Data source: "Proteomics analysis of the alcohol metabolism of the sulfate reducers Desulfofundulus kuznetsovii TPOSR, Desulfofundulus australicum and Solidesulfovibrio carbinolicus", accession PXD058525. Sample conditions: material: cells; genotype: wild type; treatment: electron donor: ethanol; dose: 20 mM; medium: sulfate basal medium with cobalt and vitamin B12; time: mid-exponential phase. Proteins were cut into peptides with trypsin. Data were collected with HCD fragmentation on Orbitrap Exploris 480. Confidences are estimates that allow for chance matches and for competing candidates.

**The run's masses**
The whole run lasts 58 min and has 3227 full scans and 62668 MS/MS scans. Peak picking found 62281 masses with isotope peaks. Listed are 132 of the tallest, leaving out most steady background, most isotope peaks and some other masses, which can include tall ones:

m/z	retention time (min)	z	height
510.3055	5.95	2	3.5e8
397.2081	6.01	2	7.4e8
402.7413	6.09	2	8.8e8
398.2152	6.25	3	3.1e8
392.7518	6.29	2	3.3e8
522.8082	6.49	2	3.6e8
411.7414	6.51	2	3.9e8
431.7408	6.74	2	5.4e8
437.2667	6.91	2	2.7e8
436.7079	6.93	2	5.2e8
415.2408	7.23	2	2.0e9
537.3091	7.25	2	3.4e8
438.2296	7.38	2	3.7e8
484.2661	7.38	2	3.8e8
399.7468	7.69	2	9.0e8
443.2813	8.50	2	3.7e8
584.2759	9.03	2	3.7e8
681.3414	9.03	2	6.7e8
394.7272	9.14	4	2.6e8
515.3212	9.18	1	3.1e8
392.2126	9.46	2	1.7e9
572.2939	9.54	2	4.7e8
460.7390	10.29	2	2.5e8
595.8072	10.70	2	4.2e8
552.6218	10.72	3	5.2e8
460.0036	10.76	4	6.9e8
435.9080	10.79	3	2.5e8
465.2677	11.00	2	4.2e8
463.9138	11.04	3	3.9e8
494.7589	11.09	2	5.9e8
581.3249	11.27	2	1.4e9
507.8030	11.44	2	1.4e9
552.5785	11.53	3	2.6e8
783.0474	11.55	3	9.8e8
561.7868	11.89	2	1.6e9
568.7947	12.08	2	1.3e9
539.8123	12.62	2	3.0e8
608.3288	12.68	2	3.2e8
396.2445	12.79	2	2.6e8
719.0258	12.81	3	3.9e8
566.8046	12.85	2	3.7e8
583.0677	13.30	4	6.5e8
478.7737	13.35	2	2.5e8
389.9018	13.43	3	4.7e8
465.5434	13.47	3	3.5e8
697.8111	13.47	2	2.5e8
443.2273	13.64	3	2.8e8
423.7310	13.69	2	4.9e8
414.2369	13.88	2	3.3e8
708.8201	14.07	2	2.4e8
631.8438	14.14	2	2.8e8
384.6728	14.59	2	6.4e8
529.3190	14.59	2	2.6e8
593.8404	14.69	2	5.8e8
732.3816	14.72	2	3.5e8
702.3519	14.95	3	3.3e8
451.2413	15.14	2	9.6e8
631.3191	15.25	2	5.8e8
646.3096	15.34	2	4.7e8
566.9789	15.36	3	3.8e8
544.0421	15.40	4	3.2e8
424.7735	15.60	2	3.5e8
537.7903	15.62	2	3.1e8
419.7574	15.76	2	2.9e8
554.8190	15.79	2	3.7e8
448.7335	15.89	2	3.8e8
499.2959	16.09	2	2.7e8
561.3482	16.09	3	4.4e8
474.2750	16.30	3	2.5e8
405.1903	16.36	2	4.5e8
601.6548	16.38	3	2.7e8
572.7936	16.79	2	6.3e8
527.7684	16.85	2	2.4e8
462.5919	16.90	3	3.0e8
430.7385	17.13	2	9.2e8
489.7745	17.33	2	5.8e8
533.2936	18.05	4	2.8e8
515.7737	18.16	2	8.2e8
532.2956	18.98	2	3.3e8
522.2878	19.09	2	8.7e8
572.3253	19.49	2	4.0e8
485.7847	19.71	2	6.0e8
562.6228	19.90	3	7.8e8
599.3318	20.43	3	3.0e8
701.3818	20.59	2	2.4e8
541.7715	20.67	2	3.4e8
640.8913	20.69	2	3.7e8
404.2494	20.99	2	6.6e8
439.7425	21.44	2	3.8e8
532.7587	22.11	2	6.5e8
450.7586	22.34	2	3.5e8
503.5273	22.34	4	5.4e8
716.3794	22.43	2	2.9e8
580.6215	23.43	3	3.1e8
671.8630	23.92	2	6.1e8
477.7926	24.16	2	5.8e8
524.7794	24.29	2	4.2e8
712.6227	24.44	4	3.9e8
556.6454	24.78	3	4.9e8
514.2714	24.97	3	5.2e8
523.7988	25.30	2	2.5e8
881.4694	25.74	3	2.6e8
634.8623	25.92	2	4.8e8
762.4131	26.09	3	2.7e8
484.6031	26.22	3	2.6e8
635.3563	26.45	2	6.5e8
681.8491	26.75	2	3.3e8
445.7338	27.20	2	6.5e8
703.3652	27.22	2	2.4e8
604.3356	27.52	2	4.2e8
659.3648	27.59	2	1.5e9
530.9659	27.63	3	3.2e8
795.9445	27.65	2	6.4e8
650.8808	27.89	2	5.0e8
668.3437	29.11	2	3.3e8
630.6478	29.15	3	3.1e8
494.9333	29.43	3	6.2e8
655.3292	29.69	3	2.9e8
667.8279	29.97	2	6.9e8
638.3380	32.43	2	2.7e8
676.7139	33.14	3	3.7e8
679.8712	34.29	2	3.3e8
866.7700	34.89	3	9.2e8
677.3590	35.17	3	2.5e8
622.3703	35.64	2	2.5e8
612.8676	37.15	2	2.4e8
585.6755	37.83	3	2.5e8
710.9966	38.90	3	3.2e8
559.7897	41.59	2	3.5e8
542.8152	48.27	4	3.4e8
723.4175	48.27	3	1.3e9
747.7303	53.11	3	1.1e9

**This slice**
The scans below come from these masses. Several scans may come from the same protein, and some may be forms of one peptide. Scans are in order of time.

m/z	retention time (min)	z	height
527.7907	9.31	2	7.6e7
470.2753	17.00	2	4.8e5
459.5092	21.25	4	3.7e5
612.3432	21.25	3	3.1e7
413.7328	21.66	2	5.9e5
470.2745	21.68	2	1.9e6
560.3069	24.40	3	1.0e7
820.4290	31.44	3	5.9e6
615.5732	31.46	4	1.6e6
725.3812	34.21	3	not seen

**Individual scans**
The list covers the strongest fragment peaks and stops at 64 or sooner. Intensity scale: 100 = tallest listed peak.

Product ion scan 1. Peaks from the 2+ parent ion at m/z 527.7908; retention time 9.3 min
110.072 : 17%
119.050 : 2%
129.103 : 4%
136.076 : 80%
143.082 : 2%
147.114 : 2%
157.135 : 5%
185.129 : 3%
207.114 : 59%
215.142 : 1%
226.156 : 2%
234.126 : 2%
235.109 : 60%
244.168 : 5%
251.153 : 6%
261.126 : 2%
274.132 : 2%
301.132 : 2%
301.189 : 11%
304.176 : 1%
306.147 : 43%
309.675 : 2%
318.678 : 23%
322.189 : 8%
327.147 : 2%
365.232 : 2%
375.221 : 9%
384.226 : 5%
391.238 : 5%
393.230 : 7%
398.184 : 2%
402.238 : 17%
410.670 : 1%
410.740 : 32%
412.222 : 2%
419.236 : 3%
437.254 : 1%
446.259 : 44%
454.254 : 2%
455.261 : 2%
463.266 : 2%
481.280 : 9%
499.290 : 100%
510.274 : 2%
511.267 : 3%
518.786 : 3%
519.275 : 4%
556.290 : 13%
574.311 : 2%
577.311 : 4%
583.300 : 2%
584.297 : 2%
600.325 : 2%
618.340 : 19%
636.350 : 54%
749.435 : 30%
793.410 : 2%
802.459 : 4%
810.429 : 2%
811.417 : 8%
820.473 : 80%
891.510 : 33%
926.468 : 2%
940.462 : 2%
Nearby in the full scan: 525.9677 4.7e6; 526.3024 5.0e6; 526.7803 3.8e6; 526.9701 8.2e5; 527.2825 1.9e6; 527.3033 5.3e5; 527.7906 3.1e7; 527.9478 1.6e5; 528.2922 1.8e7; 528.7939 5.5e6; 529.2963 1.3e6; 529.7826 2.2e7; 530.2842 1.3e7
Suggested sequence: YAALHPTGPK
Posterior probability: 99%
Assigned peaks: 110.072 -> immonium H, 129.103 -> y_1-H2O, 136.076 -> immonium Y, 143.082 -> internal AA, 147.114 -> y_1, 157.135 -> internal AL-CO, 185.129 -> internal AL, 207.114 -> a_2, 226.156 -> y_2-H2O, 235.109 -> b_2, 244.168 -> y_2, 251.153 -> internal LH, 301.189 -> y_3, 306.147 -> b_3, 309.675 -> y_6-H2O++, 318.678 -> y_6++, 322.189 -> internal ALH, 375.221 -> y_7++, 384.226 -> y_4-H2O, 391.238 -> a_4, 393.230 -> internal AALH, 402.238 -> y_4, 410.740 -> y_8++, 419.236 -> b_4, 437.254 -> y_9-H2O++, 446.259 -> y_9++, 481.280 -> y_5-H2O, 499.290 -> y_5, 518.786 -> precursor-H2O++, 519.275 -> precursor-NH3++, 556.290 -> b_5, 618.340 -> y_6-H2O, 636.350 -> y_6, 749.435 -> y_7, 793.410 -> b_8-H2O, 802.459 -> y_8-H2O, 811.417 -> b_8, 820.473 -> y_8, 891.510 -> y_9

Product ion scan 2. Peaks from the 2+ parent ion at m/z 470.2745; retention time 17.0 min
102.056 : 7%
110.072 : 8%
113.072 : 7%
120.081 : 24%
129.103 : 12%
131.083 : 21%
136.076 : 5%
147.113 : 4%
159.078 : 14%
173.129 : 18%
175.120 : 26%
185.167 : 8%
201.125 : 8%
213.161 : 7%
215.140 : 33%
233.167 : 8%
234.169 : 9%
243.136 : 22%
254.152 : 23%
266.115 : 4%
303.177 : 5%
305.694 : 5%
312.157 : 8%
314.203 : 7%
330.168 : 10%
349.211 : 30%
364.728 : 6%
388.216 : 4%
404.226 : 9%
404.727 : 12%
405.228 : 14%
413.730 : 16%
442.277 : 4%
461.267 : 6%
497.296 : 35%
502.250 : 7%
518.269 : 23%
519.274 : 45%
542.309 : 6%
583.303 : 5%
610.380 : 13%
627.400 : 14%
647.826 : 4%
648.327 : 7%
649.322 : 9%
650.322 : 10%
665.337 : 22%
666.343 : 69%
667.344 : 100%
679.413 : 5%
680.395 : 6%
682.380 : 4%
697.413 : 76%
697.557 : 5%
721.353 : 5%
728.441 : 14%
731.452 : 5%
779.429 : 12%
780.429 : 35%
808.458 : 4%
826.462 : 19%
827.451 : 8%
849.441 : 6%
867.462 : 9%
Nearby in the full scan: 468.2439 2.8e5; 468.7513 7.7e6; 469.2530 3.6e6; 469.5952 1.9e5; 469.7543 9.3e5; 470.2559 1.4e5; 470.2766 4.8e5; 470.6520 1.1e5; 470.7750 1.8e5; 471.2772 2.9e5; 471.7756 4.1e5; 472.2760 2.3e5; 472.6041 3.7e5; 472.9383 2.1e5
Suggested sequence: LESLGHKR
Posterior probability: 98%
Assigned peaks: 102.056 -> immonium E, 110.072 -> immonium H, 175.120 -> y_1, 215.140 -> a_2, 243.136 -> b_2, 305.694 -> y_5++, 312.157 -> b_3-H2O, 330.168 -> b_3, 349.211 -> y_6++, 404.727 -> y_7-H2O++, 413.730 -> y_7++, 461.267 -> precursor-H2O++, 497.296 -> y_4, 610.380 -> y_5, 679.413 -> y_6-H2O, 680.395 -> y_6-NH3, 697.413 -> y_6, 808.458 -> y_7-H2O, 826.462 -> y_7

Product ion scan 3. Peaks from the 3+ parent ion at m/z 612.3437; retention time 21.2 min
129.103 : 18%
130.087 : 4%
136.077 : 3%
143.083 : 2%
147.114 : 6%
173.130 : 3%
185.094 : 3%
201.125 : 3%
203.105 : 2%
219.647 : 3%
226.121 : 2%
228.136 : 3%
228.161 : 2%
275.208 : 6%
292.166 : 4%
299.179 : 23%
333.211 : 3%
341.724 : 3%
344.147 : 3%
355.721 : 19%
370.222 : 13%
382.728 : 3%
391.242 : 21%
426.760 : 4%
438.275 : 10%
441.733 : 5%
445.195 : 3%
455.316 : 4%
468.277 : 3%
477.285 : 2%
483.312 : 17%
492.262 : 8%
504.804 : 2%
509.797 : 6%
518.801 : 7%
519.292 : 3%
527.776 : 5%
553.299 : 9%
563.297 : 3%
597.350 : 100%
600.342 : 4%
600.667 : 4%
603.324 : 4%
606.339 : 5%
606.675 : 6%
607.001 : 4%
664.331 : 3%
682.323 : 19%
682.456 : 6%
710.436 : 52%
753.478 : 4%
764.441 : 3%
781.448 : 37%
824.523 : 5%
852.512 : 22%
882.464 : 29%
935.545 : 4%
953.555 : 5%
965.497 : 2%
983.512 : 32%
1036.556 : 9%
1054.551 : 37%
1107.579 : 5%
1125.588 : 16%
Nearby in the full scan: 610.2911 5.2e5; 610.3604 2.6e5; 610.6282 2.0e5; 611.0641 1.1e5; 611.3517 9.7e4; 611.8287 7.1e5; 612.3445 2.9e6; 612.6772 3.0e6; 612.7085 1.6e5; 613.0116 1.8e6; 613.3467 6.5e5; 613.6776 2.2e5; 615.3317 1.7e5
Suggested sequence: RVNINIAATTVEDYKK
Posterior probability: 99%
Assigned peaks: 129.103 -> y_1-H2O, 130.087 -> y_1-NH3, 136.077 -> immonium Y, 143.083 -> internal AA, 147.114 -> y_1, 173.130 -> internal TV-CO, 185.094 -> internal TT-H2O, 201.125 -> internal TV, 203.105 -> internal TT, 228.136 -> internal NI, 275.208 -> y_2, 292.166 -> internal YK, 299.179 -> b_5++, 344.147 -> internal VED, 355.721 -> b_6++, 370.222 -> b_3, 382.728 -> b_7-NH3++, 391.242 -> b_7++, 426.760 -> b_8++, 438.275 -> y_3, 441.733 -> y_7++, 445.195 -> internal TVED, 455.316 -> a_4, 468.277 -> b_9-H2O++, 477.285 -> b_9++, 483.312 -> b_4, 492.262 -> y_8++, 518.801 -> b_10-H2O++, 519.292 -> b_10-NH3++, 527.776 -> y_9++, 553.299 -> y_4, 563.297 -> y_10++, 597.350 -> b_5, 606.339 -> precursor-H2O+++, 606.675 -> precursor-NH3+++, 664.331 -> y_5-H2O, 710.436 -> b_6, 764.441 -> b_7-NH3, 852.512 -> b_8, 882.464 -> y_7, 935.545 -> b_9-H2O, 953.555 -> b_9, 965.497 -> y_8-H2O, 983.512 -> y_8, 1054.551 -> y_9, 1107.579 -> y_10-H2O, 1125.588 -> y_10

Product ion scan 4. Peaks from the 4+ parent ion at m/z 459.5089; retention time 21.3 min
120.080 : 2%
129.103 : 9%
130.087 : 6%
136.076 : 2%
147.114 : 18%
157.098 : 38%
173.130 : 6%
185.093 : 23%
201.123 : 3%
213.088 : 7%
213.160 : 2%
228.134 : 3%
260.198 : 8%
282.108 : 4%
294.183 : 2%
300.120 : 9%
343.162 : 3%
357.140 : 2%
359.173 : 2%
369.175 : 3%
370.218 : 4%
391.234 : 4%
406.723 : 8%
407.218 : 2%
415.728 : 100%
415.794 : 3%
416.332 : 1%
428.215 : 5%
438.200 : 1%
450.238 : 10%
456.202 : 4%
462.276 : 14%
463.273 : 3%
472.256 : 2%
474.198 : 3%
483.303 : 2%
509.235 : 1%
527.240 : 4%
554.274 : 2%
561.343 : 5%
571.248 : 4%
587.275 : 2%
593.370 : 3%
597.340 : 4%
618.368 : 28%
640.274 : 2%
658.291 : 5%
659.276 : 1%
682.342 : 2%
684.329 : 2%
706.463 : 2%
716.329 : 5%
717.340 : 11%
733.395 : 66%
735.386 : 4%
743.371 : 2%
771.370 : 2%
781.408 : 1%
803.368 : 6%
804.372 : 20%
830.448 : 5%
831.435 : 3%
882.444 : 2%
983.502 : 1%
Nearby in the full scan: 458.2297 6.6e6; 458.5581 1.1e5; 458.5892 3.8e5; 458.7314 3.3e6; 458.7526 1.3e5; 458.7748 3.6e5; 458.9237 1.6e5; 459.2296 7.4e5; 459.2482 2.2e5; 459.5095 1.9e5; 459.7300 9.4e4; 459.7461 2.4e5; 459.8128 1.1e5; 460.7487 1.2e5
Same neutral mass as scan 3, in a different charge state and at about the same time. Shared peaks include that scan's b_3, b_4, b_5, b_7++, y_1, y_7 and y_8.
Suggested sequence: RVNINIAATTVEDYKK
Posterior probability: 99%
Assigned peaks: 120.080 -> b_2-NH3++, 129.103 -> y_1-H2O, 130.087 -> y_1-NH3, 136.076 -> immonium Y, 147.114 -> y_1, 370.218 -> b_3, 391.234 -> b_7++, 483.303 -> b_4, 597.340 -> b_5, 682.342 -> y_5, 733.395 -> y_13++, 781.408 -> y_6, 831.435 -> y_15-NH3++, 882.444 -> y_7, 983.502 -> y_8

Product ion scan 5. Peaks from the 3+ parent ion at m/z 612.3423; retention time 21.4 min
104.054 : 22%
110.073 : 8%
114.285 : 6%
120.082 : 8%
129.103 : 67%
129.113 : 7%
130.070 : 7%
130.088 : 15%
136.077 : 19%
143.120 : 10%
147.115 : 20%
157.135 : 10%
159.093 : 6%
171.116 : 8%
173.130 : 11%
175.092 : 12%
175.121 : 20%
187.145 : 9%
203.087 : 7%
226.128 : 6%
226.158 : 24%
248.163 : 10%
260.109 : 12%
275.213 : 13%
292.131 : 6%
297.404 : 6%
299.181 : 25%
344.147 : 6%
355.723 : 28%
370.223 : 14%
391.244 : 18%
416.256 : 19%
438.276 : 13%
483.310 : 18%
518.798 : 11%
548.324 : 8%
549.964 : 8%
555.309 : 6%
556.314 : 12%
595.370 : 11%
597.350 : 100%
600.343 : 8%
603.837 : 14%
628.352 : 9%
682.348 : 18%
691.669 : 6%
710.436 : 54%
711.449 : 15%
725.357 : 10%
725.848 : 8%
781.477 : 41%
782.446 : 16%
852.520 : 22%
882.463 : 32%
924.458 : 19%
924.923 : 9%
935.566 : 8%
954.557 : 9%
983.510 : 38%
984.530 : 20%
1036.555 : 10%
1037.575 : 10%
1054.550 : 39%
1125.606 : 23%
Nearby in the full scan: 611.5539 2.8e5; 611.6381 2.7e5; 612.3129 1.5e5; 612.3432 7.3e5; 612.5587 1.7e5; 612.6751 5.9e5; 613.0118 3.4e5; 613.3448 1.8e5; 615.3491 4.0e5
Same neutral mass as scan 4, at another charge and at about the same time. Recurring here: scan 4's b_3, b_4, b_5, b_7++, y_1, y_5, y_7 and y_8.
Suggested sequence: RVNINIAATTVEDYKK
Posterior probability: 99%
Assigned peaks: 120.082 -> b_2-NH3++, 129.103 -> y_1-H2O, 129.113 -> a_1, 130.088 -> y_1-NH3, 136.077 -> immonium Y, 147.115 -> y_1, 275.213 -> y_2, 299.181 -> b_5++, 344.147 -> internal VED, 355.723 -> b_6++, 370.223 -> b_3, 391.244 -> b_7++, 438.276 -> y_3, 483.310 -> b_4, 518.798 -> b_10-H2O++, 597.350 -> b_5, 682.348 -> y_5, 710.436 -> b_6, 781.477 -> b_7, 852.520 -> b_8, 882.463 -> y_7, 935.566 -> b_9-H2O, 983.510 -> y_8, 1036.555 -> y_9-H2O, 1037.575 -> b_10-NH3, 1054.550 -> y_9, 1125.606 -> y_10

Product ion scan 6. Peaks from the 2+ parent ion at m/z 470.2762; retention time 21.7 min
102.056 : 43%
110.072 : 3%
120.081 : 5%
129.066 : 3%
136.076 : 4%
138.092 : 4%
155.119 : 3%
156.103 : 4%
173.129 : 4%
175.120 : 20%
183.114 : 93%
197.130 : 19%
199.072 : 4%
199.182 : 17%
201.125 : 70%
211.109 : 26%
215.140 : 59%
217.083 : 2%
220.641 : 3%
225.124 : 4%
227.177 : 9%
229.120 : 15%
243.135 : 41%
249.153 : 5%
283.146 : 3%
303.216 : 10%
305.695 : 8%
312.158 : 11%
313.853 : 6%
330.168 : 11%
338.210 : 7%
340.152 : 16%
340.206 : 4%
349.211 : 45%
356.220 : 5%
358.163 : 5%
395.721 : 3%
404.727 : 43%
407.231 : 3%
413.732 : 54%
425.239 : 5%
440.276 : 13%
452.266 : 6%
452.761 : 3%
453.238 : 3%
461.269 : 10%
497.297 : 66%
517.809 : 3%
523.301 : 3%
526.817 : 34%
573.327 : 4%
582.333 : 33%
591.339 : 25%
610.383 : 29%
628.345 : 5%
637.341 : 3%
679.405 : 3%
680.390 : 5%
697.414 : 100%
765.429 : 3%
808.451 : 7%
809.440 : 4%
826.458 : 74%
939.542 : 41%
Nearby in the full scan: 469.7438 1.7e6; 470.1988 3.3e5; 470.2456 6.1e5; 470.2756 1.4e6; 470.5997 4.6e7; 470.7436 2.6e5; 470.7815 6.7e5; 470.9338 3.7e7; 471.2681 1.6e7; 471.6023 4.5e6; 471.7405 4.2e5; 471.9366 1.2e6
Same precursor as scan 2, but 5 min later. The peaks in common include that scan's y_1, y_4, y_5, y_5++, y_6, y_6++, y_7 and y_7++.
Suggested sequence: LESLGHKR
Posterior probability: 99%
Assigned peaks: 102.056 -> immonium E, 110.072 -> immonium H, 173.129 -> internal SL-CO, 175.120 -> y_1, 183.114 -> internal SL-H2O, 199.072 -> internal ES-H2O, 201.125 -> internal SL, 215.140 -> a_2, 217.083 -> internal ES, 225.124 -> b_2-H2O, 243.135 -> b_2, 249.153 -> y_4++, 303.216 -> y_2, 305.695 -> y_5++, 312.158 -> b_3-H2O, 330.168 -> b_3, 340.206 -> y_6-H2O++, 349.211 -> y_6++, 404.727 -> y_7-H2O++, 413.732 -> y_7++, 425.239 -> b_4-H2O, 440.276 -> y_3, 461.269 -> precursor-H2O++, 497.297 -> y_4, 610.383 -> y_5, 679.405 -> y_6-H2O, 680.390 -> y_6-NH3, 697.414 -> y_6, 765.429 -> b_7, 808.451 -> y_7-H2O, 826.458 -> y_7, 939.542 -> precursor

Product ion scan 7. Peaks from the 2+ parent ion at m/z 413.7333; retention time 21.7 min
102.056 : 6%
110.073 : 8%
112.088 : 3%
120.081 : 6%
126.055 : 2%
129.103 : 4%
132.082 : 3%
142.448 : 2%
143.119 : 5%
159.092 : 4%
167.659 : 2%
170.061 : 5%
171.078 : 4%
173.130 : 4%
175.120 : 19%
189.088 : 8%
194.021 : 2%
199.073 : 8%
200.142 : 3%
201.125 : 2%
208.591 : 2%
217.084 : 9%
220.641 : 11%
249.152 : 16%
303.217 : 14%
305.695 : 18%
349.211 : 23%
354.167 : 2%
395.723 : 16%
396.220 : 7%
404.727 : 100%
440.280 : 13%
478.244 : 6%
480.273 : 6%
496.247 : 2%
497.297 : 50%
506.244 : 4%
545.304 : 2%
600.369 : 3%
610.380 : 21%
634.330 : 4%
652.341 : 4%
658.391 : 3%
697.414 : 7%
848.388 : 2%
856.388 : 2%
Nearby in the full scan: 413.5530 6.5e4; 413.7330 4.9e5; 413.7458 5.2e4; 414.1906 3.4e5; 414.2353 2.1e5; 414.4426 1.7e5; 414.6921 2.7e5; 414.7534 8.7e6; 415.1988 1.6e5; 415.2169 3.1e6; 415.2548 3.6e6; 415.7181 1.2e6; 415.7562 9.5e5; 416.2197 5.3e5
Relative to scan 2, this peptide measures about 113.08 Da lighter. Shared peaks include that scan's y_1, y_4, y_5, y_5++, y_6 and y_6++. Moved by the same mass: that scan's b_3 to 217.084 (b_2 here).
Suggested sequence: ESLGHKR
Posterior probability: 99%
Assigned peaks: 102.056 -> a_1, 110.073 -> immonium H, 112.088 -> immonium R-NH3, 173.130 -> internal SL-CO, 175.120 -> y_1, 189.088 -> a_2, 199.073 -> b_2-H2O, 201.125 -> internal SL, 217.084 -> b_2, 249.152 -> y_4++, 303.217 -> y_2, 305.695 -> y_5++, 349.211 -> y_6++, 404.727 -> precursor-H2O++, 440.280 -> y_3, 480.273 -> y_4-NH3, 497.297 -> y_4, 506.244 -> b_5-H2O, 610.380 -> y_5, 634.330 -> b_6-H2O, 652.341 -> b_6, 697.414 -> y_6

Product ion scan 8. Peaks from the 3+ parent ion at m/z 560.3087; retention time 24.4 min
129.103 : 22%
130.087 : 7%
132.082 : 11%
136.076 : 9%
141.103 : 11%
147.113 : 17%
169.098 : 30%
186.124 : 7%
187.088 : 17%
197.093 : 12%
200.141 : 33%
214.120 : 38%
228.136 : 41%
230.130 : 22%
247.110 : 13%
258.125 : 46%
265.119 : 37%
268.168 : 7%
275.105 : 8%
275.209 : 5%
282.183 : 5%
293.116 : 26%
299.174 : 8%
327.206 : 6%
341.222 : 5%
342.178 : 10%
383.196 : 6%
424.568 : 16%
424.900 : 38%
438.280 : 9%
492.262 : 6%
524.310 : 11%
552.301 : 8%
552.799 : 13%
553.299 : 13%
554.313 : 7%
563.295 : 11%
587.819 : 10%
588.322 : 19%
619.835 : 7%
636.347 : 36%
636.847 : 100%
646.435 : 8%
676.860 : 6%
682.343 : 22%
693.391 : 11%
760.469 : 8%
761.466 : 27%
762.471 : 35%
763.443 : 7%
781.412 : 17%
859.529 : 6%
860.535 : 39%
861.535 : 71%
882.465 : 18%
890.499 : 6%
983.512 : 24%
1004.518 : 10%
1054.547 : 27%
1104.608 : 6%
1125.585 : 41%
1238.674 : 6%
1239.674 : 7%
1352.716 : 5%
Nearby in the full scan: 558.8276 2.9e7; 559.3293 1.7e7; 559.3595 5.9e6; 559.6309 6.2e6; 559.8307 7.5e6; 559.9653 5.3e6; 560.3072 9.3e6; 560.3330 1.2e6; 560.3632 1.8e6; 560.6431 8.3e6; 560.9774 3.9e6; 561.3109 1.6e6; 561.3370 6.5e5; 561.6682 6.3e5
Against scan 5, the neutral mass is about 156.10 Da lighter. Shared peaks include that scan's y_1, y_2, y_3, y_5, y_7, y_8, y_9 and y_10. Moved by the same mass: that scan's b_3 to 214.120 (b_2 here), b_4 to 327.206 (b_3 here).
Suggested sequence: VNINIAATTVEDYKK
Posterior probability: 99%
Assigned peaks: 129.103 -> y_1-H2O, 130.087 -> y_1-NH3, 136.076 -> immonium Y, 147.113 -> y_1, 186.124 -> a_2, 197.093 -> b_2-NH3, 214.120 -> b_2, 275.209 -> y_2, 299.174 -> internal NIA, 327.206 -> b_3, 341.222 -> internal INI, 342.178 -> internal NIN, 438.280 -> y_3, 492.262 -> y_8++, 553.299 -> y_4, 554.313 -> precursor-H2O+++, 563.295 -> y_10++, 619.835 -> y_11++, 676.860 -> y_12++, 682.343 -> y_5, 781.412 -> y_6, 882.465 -> y_7, 983.512 -> y_8, 1054.547 -> y_9, 1125.585 -> y_10, 1238.674 -> y_11, 1239.674 -> y_11 isotope, 1352.716 -> y_12

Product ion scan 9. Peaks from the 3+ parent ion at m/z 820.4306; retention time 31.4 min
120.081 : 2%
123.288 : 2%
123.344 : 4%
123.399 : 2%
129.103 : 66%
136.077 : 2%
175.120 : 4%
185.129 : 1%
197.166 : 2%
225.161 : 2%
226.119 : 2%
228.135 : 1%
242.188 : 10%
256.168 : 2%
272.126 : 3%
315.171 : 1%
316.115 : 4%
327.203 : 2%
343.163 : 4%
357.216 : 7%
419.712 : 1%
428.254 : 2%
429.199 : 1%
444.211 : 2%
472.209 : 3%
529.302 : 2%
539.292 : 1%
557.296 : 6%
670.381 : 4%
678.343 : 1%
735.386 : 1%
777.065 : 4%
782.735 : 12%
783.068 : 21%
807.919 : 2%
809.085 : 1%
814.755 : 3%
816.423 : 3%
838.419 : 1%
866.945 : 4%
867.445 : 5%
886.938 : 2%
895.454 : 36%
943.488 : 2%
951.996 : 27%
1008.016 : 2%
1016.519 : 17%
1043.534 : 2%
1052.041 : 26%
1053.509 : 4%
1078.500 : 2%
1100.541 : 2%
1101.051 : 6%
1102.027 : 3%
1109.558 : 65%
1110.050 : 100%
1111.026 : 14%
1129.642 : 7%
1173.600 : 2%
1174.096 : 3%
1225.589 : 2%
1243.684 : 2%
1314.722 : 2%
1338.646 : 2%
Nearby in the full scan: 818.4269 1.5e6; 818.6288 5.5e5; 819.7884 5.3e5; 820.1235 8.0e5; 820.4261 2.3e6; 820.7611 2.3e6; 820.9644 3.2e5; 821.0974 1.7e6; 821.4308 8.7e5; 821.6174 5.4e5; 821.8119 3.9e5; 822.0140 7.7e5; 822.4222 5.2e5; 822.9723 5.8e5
Suggested sequence: LKDAEIGTYILFQETYNRER
Posterior probability: 99%
Assigned peaks: 120.081 -> immonium F, 136.077 -> immonium Y, 175.120 -> y_1, 225.161 -> b_2-NH3, 242.188 -> b_2, 315.171 -> internal KDA, 316.115 -> internal DAE, 357.216 -> b_3, 419.712 -> y_6++, 428.254 -> b_4, 429.199 -> internal DAEI, 444.211 -> internal KDAE, 529.302 -> a_5, 557.296 -> b_5, 670.381 -> b_6, 678.343 -> y_10++, 782.735 -> y_19+++, 783.068 -> y_19+++ isotope, 814.755 -> precursor-NH3+++, 816.423 -> y_12++, 838.419 -> y_6, 866.945 -> y_13++, 867.445 -> y_13++ isotope, 886.938 -> y_14-NH3++, 895.454 -> y_14++, 943.488 -> b_16++, 951.996 -> y_15++, 1016.519 -> y_16++, 1052.041 -> y_17++, 1078.500 -> y_8-NH3, 1100.541 -> y_18-H2O++, 1109.558 -> y_18++, 1110.050 -> y_18++ isotope, 1173.600 -> y_19++, 1174.096 -> y_19++ isotope, 1338.646 -> y_10-NH3
Another precursor seems to contribute: AIAAANPEVVSIVAMGK (2+), giving 185.129 -> b_2, 256.168 -> b_3, 327.203 -> b_4, 1129.642 -> y_11, 1243.684 -> y_12, 1314.722 -> y_13

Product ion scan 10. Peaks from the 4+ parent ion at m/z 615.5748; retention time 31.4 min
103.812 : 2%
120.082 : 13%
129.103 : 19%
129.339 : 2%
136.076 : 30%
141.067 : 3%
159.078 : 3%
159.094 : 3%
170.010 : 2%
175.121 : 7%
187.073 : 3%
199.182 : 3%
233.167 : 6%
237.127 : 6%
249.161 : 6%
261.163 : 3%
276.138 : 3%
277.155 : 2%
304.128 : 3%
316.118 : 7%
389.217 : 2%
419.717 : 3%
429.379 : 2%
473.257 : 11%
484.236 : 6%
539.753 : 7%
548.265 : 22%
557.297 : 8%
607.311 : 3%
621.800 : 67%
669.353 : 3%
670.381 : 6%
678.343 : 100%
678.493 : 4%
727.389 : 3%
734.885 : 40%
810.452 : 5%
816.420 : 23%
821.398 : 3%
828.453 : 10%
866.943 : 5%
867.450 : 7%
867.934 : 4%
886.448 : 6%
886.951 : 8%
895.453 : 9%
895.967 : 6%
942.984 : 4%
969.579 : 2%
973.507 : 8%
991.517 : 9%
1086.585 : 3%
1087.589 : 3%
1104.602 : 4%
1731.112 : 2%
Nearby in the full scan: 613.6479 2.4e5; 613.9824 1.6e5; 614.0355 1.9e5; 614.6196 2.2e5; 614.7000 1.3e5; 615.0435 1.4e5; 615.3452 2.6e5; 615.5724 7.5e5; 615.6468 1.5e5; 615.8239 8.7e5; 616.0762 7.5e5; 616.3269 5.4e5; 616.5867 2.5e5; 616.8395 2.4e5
The same neutral mass as scan 9, in a different charge state and at about the same time. The peaks in common include that scan's b_5, b_6, y_1, y_6++, y_10++, y_12++, y_13++ and y_14++.
Suggested sequence: LKDAEIGTYILFQETYNRER
Posterior probability: 95%
Assigned peaks: 120.082 -> immonium F, 136.076 -> immonium Y, 141.067 -> internal GT-H2O, 159.078 -> internal GT, 175.121 -> y_1, 187.073 -> internal DA, 233.167 -> internal LF-CO, 249.161 -> internal YI-CO, 261.163 -> internal LF, 276.138 -> internal FQ, 277.155 -> internal YI, 316.118 -> internal DAE, 419.717 -> y_6++, 484.236 -> y_7++, 539.753 -> y_8-NH3++, 548.265 -> y_8++, 557.297 -> b_5, 621.800 -> y_9++, 670.381 -> b_6, 678.343 -> y_10++, 734.885 -> y_11++, 816.420 -> y_12++, 821.398 -> y_6-NH3, 828.453 -> b_8, 866.943 -> y_13++, 867.450 -> y_13++ isotope, 886.448 -> y_14-H2O++, 886.951 -> y_14-H2O++ isotope, 895.453 -> y_14++, 942.984 -> y_15-H2O++, 973.507 -> b_9-H2O, 991.517 -> b_9, 1086.585 -> b_10-H2O, 1087.589 -> b_10-H2O isotope, 1104.602 -> b_10

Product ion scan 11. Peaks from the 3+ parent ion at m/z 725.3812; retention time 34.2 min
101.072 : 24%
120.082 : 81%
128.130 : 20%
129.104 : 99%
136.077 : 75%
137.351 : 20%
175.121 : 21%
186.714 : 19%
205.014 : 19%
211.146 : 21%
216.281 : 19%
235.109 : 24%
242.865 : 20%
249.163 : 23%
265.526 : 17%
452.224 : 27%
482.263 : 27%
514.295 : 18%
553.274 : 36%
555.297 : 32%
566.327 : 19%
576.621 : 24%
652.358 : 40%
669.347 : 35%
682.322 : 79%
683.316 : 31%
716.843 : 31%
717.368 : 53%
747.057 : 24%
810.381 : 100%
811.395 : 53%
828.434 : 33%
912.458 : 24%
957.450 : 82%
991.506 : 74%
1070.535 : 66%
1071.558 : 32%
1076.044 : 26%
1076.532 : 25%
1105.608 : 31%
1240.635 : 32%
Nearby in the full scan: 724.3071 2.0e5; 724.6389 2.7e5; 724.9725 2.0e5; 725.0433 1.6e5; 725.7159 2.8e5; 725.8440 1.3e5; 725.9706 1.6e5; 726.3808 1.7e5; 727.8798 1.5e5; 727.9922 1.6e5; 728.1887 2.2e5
Against scan 10, the neutral mass is about 285.15 Da lighter. Shared peaks include that scan's b_8, b_9 and y_1.
Suggested sequence: LKDAEIGTYILFQETYNR
Posterior probability: 99%
Assigned peaks: 101.072 -> immonium Q, 120.082 -> immonium F, 136.077 -> immonium Y, 175.121 -> y_1, 452.224 -> y_3, 553.274 -> y_4, 652.358 -> b_6-H2O, 682.322 -> y_5, 810.381 -> y_6, 828.434 -> b_8, 957.450 -> y_7, 991.506 -> b_9, 1070.535 -> y_8

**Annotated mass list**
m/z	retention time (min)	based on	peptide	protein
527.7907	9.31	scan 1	YAALHPTGPK	[FeFe] hydrogenase H-cluster radical SAM maturase HydG (A0A4P6HZ97)
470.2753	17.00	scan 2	LESLGHKR	[FeFe] hydrogenase H-cluster radical SAM maturase HydG (A0A4P6HZ97)
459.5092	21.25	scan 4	RVNINIAATTVEDYKK	[FeFe] hydrogenase H-cluster radical SAM maturase HydG (A0A4P6HZ97)
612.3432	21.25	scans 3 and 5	RVNINIAATTVEDYKK	[FeFe] hydrogenase H-cluster radical SAM maturase HydG (A0A4P6HZ97)
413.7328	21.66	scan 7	ESLGHKR	[FeFe] hydrogenase H-cluster radical SAM maturase HydG (A0A4P6HZ97)
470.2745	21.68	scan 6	LESLGHKR	[FeFe] hydrogenase H-cluster radical SAM maturase HydG (A0A4P6HZ97)
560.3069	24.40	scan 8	VNINIAATTVEDYKK	[FeFe] hydrogenase H-cluster radical SAM maturase HydG (A0A4P6HZ97)
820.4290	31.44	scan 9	LKDAEIGTYILFQETYNRER	[FeFe] hydrogenase H-cluster radical SAM maturase HydG (A0A4P6HZ97)
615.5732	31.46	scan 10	LKDAEIGTYILFQETYNRER	[FeFe] hydrogenase H-cluster radical SAM maturase HydG (A0A4P6HZ97)
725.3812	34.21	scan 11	LKDAEIGTYILFQETYNR	[FeFe] hydrogenase H-cluster radical SAM maturase HydG (A0A4P6HZ97)

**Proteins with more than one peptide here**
- Scans 1, 2, 3, 4, 5, 6, 7, 8, 9, 10 and 11: 7 peptides of [FeFe] hydrogenase H-cluster radical SAM maturase HydG (C3Y92_05405, A0A4P6HZ97, Solidesulfovibrio carbinolicus). These scans cover residues 129-136 and 172-217 of its 478 residues.